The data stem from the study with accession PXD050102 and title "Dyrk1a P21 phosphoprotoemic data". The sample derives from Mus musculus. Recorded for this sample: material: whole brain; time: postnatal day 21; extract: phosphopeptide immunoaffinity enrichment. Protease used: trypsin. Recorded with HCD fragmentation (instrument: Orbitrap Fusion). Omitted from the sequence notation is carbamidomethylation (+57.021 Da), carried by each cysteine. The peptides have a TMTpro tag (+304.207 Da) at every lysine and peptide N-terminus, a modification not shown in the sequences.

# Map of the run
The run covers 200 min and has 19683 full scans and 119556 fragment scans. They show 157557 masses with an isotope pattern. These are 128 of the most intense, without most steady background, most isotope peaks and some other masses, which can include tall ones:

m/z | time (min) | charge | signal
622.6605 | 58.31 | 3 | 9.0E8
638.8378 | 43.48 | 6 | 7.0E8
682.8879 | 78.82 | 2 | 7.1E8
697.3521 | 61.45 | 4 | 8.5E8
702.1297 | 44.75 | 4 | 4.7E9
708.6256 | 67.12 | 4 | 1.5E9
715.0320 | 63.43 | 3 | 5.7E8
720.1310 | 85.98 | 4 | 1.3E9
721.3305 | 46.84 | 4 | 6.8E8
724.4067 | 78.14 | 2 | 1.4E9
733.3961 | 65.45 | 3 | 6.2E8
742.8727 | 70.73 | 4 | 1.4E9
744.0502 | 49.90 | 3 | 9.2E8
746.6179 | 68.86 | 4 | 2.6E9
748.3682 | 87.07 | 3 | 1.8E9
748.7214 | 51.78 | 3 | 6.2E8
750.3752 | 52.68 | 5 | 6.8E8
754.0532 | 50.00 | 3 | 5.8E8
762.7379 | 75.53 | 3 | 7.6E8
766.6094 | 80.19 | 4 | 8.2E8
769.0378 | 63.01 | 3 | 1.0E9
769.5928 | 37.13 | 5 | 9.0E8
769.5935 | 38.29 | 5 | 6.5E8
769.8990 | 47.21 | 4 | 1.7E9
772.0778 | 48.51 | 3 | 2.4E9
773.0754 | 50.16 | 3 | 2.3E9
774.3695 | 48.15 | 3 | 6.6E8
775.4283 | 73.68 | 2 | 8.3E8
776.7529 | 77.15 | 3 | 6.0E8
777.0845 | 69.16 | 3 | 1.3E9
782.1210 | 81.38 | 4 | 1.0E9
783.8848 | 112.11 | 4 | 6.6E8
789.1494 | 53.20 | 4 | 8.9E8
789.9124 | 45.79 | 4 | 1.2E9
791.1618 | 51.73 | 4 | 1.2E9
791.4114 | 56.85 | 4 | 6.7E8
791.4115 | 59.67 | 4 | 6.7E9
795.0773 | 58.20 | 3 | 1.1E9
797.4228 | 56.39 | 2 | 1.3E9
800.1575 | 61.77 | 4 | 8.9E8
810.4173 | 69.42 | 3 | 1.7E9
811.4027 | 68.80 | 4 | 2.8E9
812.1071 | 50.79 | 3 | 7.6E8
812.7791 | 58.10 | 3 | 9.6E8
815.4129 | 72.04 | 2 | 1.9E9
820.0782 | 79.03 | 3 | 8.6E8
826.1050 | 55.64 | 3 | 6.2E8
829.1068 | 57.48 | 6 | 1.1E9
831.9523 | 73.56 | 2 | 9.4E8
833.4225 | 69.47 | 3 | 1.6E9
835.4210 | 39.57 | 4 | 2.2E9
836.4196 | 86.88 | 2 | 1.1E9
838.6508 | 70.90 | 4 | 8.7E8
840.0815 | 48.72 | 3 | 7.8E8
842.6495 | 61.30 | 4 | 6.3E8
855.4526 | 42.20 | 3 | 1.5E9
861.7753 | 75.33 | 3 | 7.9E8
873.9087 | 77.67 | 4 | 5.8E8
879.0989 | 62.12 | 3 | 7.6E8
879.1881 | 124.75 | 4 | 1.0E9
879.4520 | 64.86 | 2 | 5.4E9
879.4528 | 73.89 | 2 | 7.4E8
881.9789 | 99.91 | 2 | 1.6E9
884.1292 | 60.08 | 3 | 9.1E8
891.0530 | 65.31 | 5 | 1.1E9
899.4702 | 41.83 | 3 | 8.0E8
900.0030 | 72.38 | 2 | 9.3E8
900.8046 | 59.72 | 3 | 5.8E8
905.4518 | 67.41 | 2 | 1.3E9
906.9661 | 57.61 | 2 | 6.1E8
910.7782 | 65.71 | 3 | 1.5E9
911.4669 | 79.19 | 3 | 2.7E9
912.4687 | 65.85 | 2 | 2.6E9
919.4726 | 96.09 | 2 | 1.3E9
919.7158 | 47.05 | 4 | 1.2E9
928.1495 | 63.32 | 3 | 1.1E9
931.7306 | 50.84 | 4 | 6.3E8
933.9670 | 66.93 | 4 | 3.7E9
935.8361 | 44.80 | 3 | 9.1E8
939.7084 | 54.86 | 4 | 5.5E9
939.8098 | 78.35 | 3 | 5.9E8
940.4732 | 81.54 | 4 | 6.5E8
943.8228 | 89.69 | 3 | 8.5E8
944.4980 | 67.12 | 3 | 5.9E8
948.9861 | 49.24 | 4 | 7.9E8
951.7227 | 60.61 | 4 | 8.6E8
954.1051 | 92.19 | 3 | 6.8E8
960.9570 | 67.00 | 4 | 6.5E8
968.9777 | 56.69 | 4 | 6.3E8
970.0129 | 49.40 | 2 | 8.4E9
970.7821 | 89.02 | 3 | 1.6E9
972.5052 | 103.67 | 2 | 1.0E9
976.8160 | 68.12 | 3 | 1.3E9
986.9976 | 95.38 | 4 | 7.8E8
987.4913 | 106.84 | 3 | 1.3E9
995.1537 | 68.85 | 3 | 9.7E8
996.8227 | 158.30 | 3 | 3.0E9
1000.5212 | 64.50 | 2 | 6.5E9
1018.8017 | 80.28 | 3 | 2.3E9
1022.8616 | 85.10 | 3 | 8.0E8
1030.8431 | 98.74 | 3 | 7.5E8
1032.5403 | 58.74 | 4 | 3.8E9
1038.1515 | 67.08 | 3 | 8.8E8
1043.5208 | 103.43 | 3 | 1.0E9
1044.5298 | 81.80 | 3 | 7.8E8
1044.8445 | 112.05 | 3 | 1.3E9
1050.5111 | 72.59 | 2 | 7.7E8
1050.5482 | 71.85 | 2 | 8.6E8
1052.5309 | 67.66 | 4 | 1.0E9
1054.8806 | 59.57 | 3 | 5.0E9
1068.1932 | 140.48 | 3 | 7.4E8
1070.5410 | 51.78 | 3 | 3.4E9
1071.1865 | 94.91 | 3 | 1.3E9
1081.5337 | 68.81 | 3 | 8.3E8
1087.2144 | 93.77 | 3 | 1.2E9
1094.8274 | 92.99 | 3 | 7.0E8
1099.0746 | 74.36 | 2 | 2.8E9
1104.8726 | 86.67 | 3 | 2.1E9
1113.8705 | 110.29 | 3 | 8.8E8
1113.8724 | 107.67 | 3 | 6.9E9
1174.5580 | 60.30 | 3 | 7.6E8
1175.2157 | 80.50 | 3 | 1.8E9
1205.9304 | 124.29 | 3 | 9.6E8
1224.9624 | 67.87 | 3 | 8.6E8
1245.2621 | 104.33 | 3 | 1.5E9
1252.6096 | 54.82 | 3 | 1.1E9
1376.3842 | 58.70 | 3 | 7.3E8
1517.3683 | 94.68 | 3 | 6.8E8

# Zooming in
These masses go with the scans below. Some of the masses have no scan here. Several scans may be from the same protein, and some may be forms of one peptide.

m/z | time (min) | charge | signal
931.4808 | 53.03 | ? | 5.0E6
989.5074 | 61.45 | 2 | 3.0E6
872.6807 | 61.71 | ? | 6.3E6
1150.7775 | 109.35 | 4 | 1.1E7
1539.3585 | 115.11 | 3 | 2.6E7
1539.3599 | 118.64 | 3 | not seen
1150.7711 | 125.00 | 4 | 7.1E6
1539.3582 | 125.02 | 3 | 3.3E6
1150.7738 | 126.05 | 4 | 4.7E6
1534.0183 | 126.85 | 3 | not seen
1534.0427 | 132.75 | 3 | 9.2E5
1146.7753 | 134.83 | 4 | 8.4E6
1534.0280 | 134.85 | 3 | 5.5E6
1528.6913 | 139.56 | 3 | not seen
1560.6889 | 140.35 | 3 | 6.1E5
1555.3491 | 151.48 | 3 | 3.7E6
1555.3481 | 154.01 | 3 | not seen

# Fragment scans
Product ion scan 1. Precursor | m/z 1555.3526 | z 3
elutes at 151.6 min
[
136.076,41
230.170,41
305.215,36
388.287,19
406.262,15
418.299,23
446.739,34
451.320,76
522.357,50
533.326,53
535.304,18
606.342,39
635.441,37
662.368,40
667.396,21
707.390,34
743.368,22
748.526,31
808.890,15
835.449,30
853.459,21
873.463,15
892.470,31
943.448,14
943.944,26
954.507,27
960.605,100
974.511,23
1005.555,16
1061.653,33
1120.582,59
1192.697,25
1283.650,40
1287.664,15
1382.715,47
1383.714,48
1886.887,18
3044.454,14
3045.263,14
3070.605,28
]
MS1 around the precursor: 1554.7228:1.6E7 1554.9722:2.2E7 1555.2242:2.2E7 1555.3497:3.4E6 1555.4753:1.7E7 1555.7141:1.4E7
Interpretation: IDEPNTPYHNMIGDDEDAYS[Phospho]DS[Phospho]EGNEVMTPDILAK 0.50; else IDEPNTPYHNMIGDDEDAY[Phospho]SDS[Phospho]EGNEVMTPDILAK 0.20; else IDEPNTPYHNMIGDDEDAY[Phospho]S[Phospho]DSEGNEVMTPDILAK 0.20
Peak labels (top candidate): immonium Y (136.076), whole tag (305.215), b1 (418.299), y1 (451.320), y2 (522.357), b2 (533.326), y3 (635.441), b3 (662.368), b10 2+ (743.368), y4 (748.526), b11 2+ (808.890), b5 (873.463), y6 (960.605), b6 (974.511), y7 (1061.653), y8 (1192.697)

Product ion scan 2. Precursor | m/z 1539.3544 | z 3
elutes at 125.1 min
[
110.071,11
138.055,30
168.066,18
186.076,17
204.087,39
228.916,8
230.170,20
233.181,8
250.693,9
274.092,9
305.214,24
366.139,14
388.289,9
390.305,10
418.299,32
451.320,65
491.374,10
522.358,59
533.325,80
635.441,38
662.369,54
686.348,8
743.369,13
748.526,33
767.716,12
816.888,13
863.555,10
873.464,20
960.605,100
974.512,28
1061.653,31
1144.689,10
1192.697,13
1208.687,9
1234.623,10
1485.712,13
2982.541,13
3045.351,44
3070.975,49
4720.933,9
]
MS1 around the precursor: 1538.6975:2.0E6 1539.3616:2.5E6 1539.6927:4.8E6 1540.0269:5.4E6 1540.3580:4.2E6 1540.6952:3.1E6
Interpretation: IDEPNTPYHNM[Oxidation]IGDDEDAYS[Phospho]DSEGNEVM[Oxidation]TPDILAK 0.40; else IDEPNTPYHNM[Oxidation]IGDDEDAYSDS[Phospho]EGNEVM[Oxidation]TPDILAK 0.40; else IDEPNTPYHNM[Oxidation]IGDDEDAY[Phospho]SDSEGNEVM[Oxidation]TPDILAK 0.15
Peak labels (top candidate): immonium H (110.071), whole tag (305.214), a1 (390.305), b1 (418.299), y1 (451.320), y2 (522.358), b2 (533.325), y3 (635.441), b3 (662.369), b9 2+ (686.348), b10 2+ (743.369), y4 (748.526), b11 2+ (816.888), y5 (863.555), b5 (873.464), y6 (960.605), b6 (974.512), y7 (1061.653), y8-CH4SO (1144.689), y8 (1208.687), b8 (1234.623)

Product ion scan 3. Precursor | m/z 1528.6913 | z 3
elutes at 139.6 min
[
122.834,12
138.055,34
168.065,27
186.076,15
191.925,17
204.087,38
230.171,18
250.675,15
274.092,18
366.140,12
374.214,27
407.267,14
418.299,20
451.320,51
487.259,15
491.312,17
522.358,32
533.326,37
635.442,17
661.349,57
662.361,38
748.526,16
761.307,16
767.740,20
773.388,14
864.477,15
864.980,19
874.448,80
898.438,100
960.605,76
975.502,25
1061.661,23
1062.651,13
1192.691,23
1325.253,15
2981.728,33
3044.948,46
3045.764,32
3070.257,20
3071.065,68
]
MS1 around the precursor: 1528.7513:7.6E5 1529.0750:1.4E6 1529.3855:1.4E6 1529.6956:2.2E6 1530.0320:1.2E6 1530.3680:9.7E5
Interpretation: IDEPNT[Phospho]PYHNMIGDDEDAYSDSEGNEVMTPDILAK 0.70; else IDEPNTPY[Phospho]HNMIGDDEDAYSDSEGNEVMTPDILAK 0.10
Peak labels (top candidate): b1 (418.299), y1 (451.320), y2 (522.358), b2 (533.326), y3 (635.442), y4 (748.526), y6 (960.605), y7 (1061.661), y8 (1192.691)

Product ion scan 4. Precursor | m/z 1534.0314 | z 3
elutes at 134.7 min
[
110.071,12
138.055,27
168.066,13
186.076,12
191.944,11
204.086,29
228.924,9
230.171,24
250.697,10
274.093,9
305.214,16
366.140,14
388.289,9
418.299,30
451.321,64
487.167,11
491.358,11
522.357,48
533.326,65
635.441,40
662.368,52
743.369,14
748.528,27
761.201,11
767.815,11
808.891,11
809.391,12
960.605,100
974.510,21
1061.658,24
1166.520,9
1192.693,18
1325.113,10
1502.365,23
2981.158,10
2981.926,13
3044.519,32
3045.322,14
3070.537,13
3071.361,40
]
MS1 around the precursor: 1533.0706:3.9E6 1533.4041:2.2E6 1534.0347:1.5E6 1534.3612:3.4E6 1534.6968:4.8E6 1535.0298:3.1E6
Interpretation: IDEPNTPYHNMIGDDEDAYSDS[Phospho]EGNEVM[Oxidation]TPDILAK 0.40; else IDEPNTPYHNMIGDDEDAYS[Phospho]DSEGNEVM[Oxidation]TPDILAK 0.35; else IDEPNTPYHNMIGDDEDAY[Phospho]SDSEGNEVM[Oxidation]TPDILAK 0.10
Peak labels (top candidate): immonium H (110.071), whole tag (305.214), b1 (418.299), y1 (451.321), y2 (522.357), b2 (533.326), y3 (635.441), b3 (662.368), b10 2+ (743.369), y4 (748.528), b11 2+ (808.891), b11 2+ 13C (809.391), y6 (960.605), b6 (974.510), y7 (1061.658), b18 2+ (1166.520)

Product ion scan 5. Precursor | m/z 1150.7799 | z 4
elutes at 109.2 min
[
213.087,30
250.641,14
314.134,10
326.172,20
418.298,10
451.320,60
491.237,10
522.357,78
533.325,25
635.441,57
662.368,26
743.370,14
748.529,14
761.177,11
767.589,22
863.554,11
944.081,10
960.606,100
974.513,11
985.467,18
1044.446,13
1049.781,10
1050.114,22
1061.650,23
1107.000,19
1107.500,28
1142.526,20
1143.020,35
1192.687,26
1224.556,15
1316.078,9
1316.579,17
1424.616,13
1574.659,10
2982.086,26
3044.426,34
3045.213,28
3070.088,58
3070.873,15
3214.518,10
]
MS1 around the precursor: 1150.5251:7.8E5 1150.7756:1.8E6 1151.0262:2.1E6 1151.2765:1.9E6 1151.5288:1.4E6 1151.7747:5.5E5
Interpretation: IDEPNTPYHNM[Oxidation]IGDDEDAYS[Phospho]DSEGNEVMTPDILAK 0.35; else IDEPNTPYHNM[Oxidation]IGDDEDAYSDS[Phospho]EGNEVMTPDILAK 0.35; else IDEPNTPYHNM[Oxidation]IGDDEDAY[Phospho]SDSEGNEVMTPDILAK 0.15
Peak labels (top candidate): internal PD (213.087), internal TPD (314.134), internal PDI (326.172), b1 (418.298), y1 (451.320), y2 (522.357), b2 (533.325), y3 (635.441), b3 (662.368), b10 2+ (743.370), y4 (748.529), y5 (863.554), y6 (960.606), b6 (974.513), y7 (1061.650), y8 (1192.687)

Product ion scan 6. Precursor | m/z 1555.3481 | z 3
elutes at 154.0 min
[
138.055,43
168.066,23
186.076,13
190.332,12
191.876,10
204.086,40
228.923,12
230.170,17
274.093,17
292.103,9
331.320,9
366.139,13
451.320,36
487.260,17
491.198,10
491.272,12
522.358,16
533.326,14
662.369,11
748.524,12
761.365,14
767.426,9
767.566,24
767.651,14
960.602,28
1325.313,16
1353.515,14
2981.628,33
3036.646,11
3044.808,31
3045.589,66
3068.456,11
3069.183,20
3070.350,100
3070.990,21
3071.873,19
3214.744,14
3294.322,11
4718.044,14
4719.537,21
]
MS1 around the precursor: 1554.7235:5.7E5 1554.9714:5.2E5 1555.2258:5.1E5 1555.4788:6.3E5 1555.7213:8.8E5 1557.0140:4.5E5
Interpretation: IDEPNT[Phospho]PYHNMIGDDEDAYSDSEGNEVMT[Phospho]PDILAK 0.35; else IDEPNT[Phospho]PYHNMIGDDEDAYSDS[Phospho]EGNEVMTPDILAK 0.05; else IDEPNT[Phospho]PYHNMIGDDEDAYS[Phospho]DSEGNEVMTPDILAK 0.05
Peak labels (top candidate): y1 (451.320), y2 (522.358), b2 (533.326), b3 (662.369), y4 (748.524), y6 (960.602)

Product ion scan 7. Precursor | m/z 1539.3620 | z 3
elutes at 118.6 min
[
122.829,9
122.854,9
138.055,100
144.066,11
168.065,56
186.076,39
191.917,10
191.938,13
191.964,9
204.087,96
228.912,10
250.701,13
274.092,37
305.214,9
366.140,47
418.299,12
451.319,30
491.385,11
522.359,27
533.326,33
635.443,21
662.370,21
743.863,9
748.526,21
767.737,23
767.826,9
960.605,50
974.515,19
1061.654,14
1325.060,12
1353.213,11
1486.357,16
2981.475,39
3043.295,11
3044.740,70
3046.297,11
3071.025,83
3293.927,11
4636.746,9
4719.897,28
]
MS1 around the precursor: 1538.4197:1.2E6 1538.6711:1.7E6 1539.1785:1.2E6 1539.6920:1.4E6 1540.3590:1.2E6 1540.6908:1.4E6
Interpretation: IDEPNTPY[Phospho]HNM[Oxidation]IGDDEDAYSDSEGNEVM[Oxidation]TPDILAK 0.40; else IDEPNTPYHNM[Oxidation]IGDDEDAYS[Phospho]DSEGNEVM[Oxidation]TPDILAK 0.20; else IDEPNTPYHNM[Oxidation]IGDDEDAYSDS[Phospho]EGNEVM[Oxidation]TPDILAK 0.15; else IDEPNTPYHNM[Oxidation]IGDDEDAY[Phospho]SDSEGNEVM[Oxidation]TPDILAK 0.05
Peak labels (top candidate): whole tag (305.214), b1 (418.299), y1 (451.319), y2 (522.359), b2 (533.326), y3 (635.443), b3 (662.370), y4 (748.526), y6 (960.605), b6 (974.515), y7 (1061.654)

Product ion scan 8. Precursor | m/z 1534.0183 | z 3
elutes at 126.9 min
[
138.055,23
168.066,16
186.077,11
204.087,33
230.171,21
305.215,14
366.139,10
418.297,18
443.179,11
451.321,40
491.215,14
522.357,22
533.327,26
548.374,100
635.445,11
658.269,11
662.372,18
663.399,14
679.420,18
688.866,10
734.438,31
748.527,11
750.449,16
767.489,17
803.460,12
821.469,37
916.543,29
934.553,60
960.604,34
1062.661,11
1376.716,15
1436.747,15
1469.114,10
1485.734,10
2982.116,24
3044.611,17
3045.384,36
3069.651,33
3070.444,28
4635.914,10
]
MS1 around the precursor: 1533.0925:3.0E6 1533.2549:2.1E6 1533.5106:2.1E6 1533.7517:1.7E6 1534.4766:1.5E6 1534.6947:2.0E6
Interpretation: IDEPNTPYHNM[Oxidation]IGDDEDAYSDSEGNEVMT[Phospho]PDILAK 0.50; else IDEPNTPYHNM[Oxidation]IGDDEDAYS[Phospho]DSEGNEVMTPDILAK 0.10; else IDEPNTPYHNM[Oxidation]IGDDEDAYSDS[Phospho]EGNEVMTPDILAK 0.10; else IDEPNTPYHNMIGDDEDAY[Phospho]SDSEGNEVM[Oxidation]TPDILAK 0.10
Peak labels (top candidate): whole tag (305.215), b1 (418.297), y1 (451.321), y2 (522.357), b2 (533.327), y3 (635.445), b3 (662.372), y4 (748.527), y6 (960.604), b10 (1485.734)

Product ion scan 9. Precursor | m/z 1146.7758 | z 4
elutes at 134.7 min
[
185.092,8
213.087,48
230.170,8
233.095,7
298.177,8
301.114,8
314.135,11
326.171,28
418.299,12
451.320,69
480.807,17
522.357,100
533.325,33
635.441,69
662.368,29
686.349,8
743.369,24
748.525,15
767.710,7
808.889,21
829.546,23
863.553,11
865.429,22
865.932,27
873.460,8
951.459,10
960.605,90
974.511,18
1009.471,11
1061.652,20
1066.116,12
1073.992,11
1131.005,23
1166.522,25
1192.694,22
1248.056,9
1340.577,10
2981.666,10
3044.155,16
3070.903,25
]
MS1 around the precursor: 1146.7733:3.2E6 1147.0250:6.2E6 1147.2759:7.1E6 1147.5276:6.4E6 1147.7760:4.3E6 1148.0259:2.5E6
Interpretation: IDEPNTPYHNMIGDDEDAYSDS[Phospho]EGNEVMTPDILAK 0.60; else IDEPNTPYHNMIGDDEDAYS[Phospho]DSEGNEVMTPDILAK 0.35
Peak labels (top candidate): internal PD-CO (185.092), internal PD (213.087), internal MT (233.095), internal EGN (301.114), internal TPD (314.135), internal PDI (326.171), b1 (418.299), y1 (451.320), y6 2+ (480.807), y2 (522.357), b2 (533.325), y3 (635.441), b3 (662.368), b9 2+ (686.349), b10 2+ (743.369), y4 (748.525), b11 2+ (808.889), y5 (863.553), b12 2+ (865.429), b12 2+ 13C (865.932), b5 (873.460), b14 2+ (951.459), y6 (960.605), b6 (974.511), y7 (1061.652), b17 2+ (1131.005), b18 2+ (1166.522), y8 (1192.694), b19 2+ (1248.056), b21-NH3 2+ (1340.577)

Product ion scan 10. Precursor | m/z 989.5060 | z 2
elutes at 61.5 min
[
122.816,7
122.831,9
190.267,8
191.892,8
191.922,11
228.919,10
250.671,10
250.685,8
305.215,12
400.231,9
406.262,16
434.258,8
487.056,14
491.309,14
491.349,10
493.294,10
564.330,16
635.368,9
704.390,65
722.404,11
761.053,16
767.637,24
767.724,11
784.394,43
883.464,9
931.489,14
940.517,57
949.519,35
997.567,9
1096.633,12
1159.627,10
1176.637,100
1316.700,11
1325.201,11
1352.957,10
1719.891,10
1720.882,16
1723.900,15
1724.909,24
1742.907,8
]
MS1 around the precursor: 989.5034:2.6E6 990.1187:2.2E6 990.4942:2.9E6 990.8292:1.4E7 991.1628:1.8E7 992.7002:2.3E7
Interpretation: TSAAS[Phospho]PPVVPSAEQPR 0.99
Peak labels: whole tag (305.215), y3 (400.231), b1 (406.262), b2 (493.294), b3 (564.330), b4 (635.368), b5-H3PO4 (704.390), y7 (784.394), y8 (883.464), precursor-H3PO4 2+ (940.517), b8-H3PO4 (997.567), b9-H3PO4 (1096.633), y11 (1176.637), y13-H3PO4 (1316.700)

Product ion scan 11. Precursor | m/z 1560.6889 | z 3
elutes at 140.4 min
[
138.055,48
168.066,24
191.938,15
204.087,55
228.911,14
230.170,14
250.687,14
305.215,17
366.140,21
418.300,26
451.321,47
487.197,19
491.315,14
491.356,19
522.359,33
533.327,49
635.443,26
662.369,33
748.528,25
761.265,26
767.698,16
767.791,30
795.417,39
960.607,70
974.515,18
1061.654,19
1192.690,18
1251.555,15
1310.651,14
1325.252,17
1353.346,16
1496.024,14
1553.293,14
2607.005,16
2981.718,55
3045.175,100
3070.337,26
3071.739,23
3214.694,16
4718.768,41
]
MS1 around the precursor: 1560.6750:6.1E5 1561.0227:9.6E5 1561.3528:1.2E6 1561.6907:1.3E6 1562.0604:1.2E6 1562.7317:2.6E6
Interpretation: IDEPNTPY[Phospho]HNM[Oxidation]IGDDEDAYS[Phospho]DSEGNEVMTPDILAK 0.25; else IDEPNTPY[Phospho]HNM[Oxidation]IGDDEDAYSDS[Phospho]EGNEVMTPDILAK 0.25; else IDEPNTPYHNM[Oxidation]IGDDEDAYS[Phospho]DS[Phospho]EGNEVMTPDILAK 0.15; else IDEPNTPY[Phospho]HNM[Oxidation]IGDDEDAY[Phospho]SDSEGNEVMTPDILAK 0.05
Peak labels (top candidate): whole tag (305.215), b1 (418.300), y1 (451.321), y2 (522.359), b2 (533.327), y3 (635.443), b3 (662.369), y4 (748.528), y6 (960.607), b6 (974.515), y7 (1061.654), y8 (1192.690)

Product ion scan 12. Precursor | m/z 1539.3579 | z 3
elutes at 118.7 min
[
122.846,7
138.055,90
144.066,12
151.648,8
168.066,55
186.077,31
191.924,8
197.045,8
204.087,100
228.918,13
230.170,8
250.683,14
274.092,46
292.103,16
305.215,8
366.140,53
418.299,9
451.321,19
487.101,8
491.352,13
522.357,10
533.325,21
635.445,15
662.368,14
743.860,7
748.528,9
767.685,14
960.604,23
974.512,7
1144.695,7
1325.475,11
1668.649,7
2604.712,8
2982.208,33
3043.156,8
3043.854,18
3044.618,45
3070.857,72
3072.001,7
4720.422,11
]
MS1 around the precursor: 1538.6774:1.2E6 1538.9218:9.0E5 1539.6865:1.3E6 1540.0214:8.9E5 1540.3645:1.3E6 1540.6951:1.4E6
Interpretation: IDEPNTPYHNM[Oxidation]IGDDEDAYSDSEGNEVM[Oxidation]T[Phospho]PDILAK 0.35; else IDEPNTPY[Phospho]HNM[Oxidation]IGDDEDAYSDSEGNEVM[Oxidation]TPDILAK 0.30; else IDEPNTPYHNM[Oxidation]IGDDEDAYS[Phospho]DSEGNEVM[Oxidation]TPDILAK 0.10; else IDEPNTPYHNM[Oxidation]IGDDEDAYSDS[Phospho]EGNEVM[Oxidation]TPDILAK 0.10
Peak labels (top candidate): whole tag (305.215), b1 (418.299), y1 (451.321), y2 (522.357), b2 (533.325), y3 (635.445), b3 (662.368), y4 (748.528), y6 (960.604), b6 (974.512)

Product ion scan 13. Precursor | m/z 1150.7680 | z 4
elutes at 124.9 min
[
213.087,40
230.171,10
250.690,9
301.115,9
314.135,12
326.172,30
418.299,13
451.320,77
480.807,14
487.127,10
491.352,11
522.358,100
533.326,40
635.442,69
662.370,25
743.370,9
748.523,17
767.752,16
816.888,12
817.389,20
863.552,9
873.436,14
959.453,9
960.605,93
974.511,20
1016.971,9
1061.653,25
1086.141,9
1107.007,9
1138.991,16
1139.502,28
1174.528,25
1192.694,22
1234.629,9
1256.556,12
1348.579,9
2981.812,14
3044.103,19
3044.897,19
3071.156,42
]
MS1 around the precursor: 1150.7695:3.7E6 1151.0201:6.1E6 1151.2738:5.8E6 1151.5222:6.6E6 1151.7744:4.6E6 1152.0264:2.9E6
Interpretation: IDEPNTPYHNM[Oxidation]IGDDEDAYSDS[Phospho]EGNEVMTPDILAK 0.45; else IDEPNTPYHNM[Oxidation]IGDDEDAYS[Phospho]DSEGNEVMTPDILAK 0.35; else IDEPNTPYHNM[Oxidation]IGDDEDAY[Phospho]SDSEGNEVMTPDILAK 0.20
Peak labels (top candidate): internal PD (213.087), internal EGN (301.115), internal TPD (314.135), internal PDI (326.172), b1 (418.299), y1 (451.320), y6 2+ (480.807), y2 (522.358), b2 (533.326), y3 (635.442), b3 (662.370), b10 2+ (743.370), y4 (748.523), b11 2+ (816.888), b11 2+ 13C (817.389), y5 (863.552), b12 2+ (873.436), b14 2+ (959.453), y6 (960.605), b6 (974.511), b15 2+ (1016.971), y7 (1061.653), b17 2+ (1138.991), b17 2+ 13C (1139.502), b18 2+ (1174.528), y8 (1192.694), b8 (1234.629), b21-NH3 2+ (1348.579)

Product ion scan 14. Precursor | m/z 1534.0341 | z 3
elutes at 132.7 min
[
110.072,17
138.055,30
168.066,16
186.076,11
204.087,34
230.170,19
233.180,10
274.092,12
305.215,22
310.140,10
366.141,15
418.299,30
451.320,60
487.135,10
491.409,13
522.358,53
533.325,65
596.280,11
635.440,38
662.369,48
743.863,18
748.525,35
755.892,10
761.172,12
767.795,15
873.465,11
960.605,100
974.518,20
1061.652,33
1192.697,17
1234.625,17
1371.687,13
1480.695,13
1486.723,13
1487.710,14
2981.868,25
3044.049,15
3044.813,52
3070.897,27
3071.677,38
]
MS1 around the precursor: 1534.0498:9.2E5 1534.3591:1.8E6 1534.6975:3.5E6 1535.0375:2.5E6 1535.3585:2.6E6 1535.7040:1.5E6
Interpretation: IDEPNTPYHNM[Oxidation]IGDDEDAYS[Phospho]DSEGNEVMTPDILAK 0.40; else IDEPNTPYHNM[Oxidation]IGDDEDAYSDS[Phospho]EGNEVMTPDILAK 0.40; else IDEPNTPYHNM[Oxidation]IGDDEDAY[Phospho]SDSEGNEVMTPDILAK 0.05
Peak labels (top candidate): immonium H (110.072), whole tag (305.215), b1 (418.299), y1 (451.320), y2 (522.358), b2 (533.325), y3 (635.440), b3 (662.369), y4 (748.525), b5 (873.465), y6 (960.605), b6 (974.518), y7 (1061.652), y8 (1192.697), b8 (1234.625), b9 (1371.687)

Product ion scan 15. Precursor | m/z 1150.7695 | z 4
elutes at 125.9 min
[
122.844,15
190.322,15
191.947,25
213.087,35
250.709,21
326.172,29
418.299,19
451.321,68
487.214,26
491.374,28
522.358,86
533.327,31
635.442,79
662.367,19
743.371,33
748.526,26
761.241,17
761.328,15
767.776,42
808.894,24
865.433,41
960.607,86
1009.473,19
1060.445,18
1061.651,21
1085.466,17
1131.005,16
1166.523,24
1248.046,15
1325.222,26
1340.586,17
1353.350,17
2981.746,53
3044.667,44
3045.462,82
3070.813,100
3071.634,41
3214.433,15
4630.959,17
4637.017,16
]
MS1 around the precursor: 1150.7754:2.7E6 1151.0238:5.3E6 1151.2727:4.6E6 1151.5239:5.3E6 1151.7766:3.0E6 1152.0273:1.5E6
Interpretation: IDEPNTPYHNMIGDDEDAYSDS[Phospho]EGNEVM[Oxidation]TPDILAK 0.35; else IDEPNTPYHNMIGDDEDAY[Phospho]SDSEGNEVM[Oxidation]TPDILAK 0.30; else IDEPNTPYHNMIGDDEDAYS[Phospho]DSEGNEVM[Oxidation]TPDILAK 0.20
Peak labels (top candidate): internal PD (213.087), internal PDI (326.172), b1 (418.299), y1 (451.321), y2 (522.358), b2 (533.327), y3 (635.442), b3 (662.367), b10 2+ (743.371), y4 (748.526), b11 2+ (808.894), b12 2+ (865.433), y6 (960.607), y7 (1061.651), b17 2+ (1131.005), b18 2+ (1166.523), b19 2+ (1248.046)

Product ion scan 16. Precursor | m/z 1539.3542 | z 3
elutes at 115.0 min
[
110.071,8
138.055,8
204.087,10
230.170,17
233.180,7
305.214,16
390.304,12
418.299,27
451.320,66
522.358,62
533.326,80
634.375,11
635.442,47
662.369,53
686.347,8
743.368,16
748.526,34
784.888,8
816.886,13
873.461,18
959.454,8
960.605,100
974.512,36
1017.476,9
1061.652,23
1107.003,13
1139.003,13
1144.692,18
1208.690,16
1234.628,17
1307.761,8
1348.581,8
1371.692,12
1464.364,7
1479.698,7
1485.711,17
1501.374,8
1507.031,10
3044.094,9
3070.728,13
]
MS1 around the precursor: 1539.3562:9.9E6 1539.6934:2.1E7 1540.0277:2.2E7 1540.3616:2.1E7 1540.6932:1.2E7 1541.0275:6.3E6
Interpretation: IDEPNTPYHNM[Oxidation]IGDDEDAYS[Phospho]DSEGNEVM[Oxidation]TPDILAK 0.45; else IDEPNTPYHNM[Oxidation]IGDDEDAYSDS[Phospho]EGNEVM[Oxidation]TPDILAK 0.45; else IDEPNTPYHNM[Oxidation]IGDDEDAY[Phospho]SDSEGNEVM[Oxidation]TPDILAK 0.10
Peak labels (top candidate): immonium H (110.071), whole tag (305.214), a1 (390.304), b1 (418.299), y1 (451.320), y2 (522.358), b2 (533.326), a3 (634.375), y3 (635.442), b3 (662.369), b9 2+ (686.347), b10 2+ (743.368), y4 (748.526), b11 2+ (816.886), b5 (873.461), b14 2+ (959.454), y6 (960.605), b6 (974.512), y7 (1061.652), b17 2+ (1139.003), y8-CH4SO (1144.692), y8 (1208.690), b8 (1234.628), y9 (1307.761), b9 (1371.692)

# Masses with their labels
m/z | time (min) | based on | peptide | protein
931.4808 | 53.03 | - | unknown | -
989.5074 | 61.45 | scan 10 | TSAAS[Phospho]PPVVPSAEQPR | Ppp1r2
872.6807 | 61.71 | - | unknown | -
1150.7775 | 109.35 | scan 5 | IDEPNTPYHNM[Oxidation]IGDDEDAYS[Phospho]DSEGNEVMTPDILAK (site uncertain) | Ppp1r2
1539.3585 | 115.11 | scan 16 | IDEPNTPYHNM[Oxidation]IGDDEDAYS[Phospho]DSEGNEVM[Oxidation]TPDILAK (site uncertain) | Ppp1r2
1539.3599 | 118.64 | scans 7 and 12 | IDEPNTPY[Phospho]HNM[Oxidation]IGDDEDAYSDSEGNEVM[Oxidation]TPDILAK (site uncertain) | Ppp1r2
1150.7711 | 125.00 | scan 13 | IDEPNTPYHNM[Oxidation]IGDDEDAYSDS[Phospho]EGNEVMTPDILAK (site uncertain) | Ppp1r2
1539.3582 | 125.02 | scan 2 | IDEPNTPYHNM[Oxidation]IGDDEDAYS[Phospho]DSEGNEVM[Oxidation]TPDILAK (site uncertain) | Ppp1r2
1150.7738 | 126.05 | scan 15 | IDEPNTPYHNMIGDDEDAYSDS[Phospho]EGNEVM[Oxidation]TPDILAK (site uncertain) | Ppp1r2
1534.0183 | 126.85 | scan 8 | IDEPNTPYHNM[Oxidation]IGDDEDAYSDSEGNEVMT[Phospho]PDILAK (uncertain) | Ppp1r2, if the peptide is right
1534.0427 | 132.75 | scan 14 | IDEPNTPYHNM[Oxidation]IGDDEDAYS[Phospho]DSEGNEVMTPDILAK (site uncertain) | Ppp1r2
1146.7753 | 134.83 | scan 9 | IDEPNTPYHNMIGDDEDAYSDS[Phospho]EGNEVMTPDILAK (site uncertain) | Ppp1r2
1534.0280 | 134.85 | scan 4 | IDEPNTPYHNMIGDDEDAYSDS[Phospho]EGNEVM[Oxidation]TPDILAK (site uncertain) | Ppp1r2
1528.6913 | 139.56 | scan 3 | IDEPNT[Phospho]PYHNMIGDDEDAYSDSEGNEVMTPDILAK (uncertain) | Ppp1r2, if the peptide is right
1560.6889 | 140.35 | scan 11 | IDEPNTPY[Phospho]HNM[Oxidation]IGDDEDAYS[Phospho]DSEGNEVMTPDILAK (only a guess) | Ppp1r2, if the peptide is right
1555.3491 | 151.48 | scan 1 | IDEPNTPYHNMIGDDEDAYS[Phospho]DS[Phospho]EGNEVMTPDILAK (site uncertain) | Ppp1r2
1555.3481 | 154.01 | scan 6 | IDEPNT[Phospho]PYHNMIGDDEDAYSDSEGNEVMT[Phospho]PDILAK (only a guess) | Ppp1r2, if the peptide is right

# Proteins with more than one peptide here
- Scans 1, 2, 4, 5, 7, 9, 10, 13, 14, 15 and 16: 2 peptides of Protein phosphatase inhibitor 2 (Ppp1r2, Q9DCL8). These scans cover residues 19-34 and 69-103 of its 206 residues. Scans 3, 6, 8, 11 and 12 may belong here too.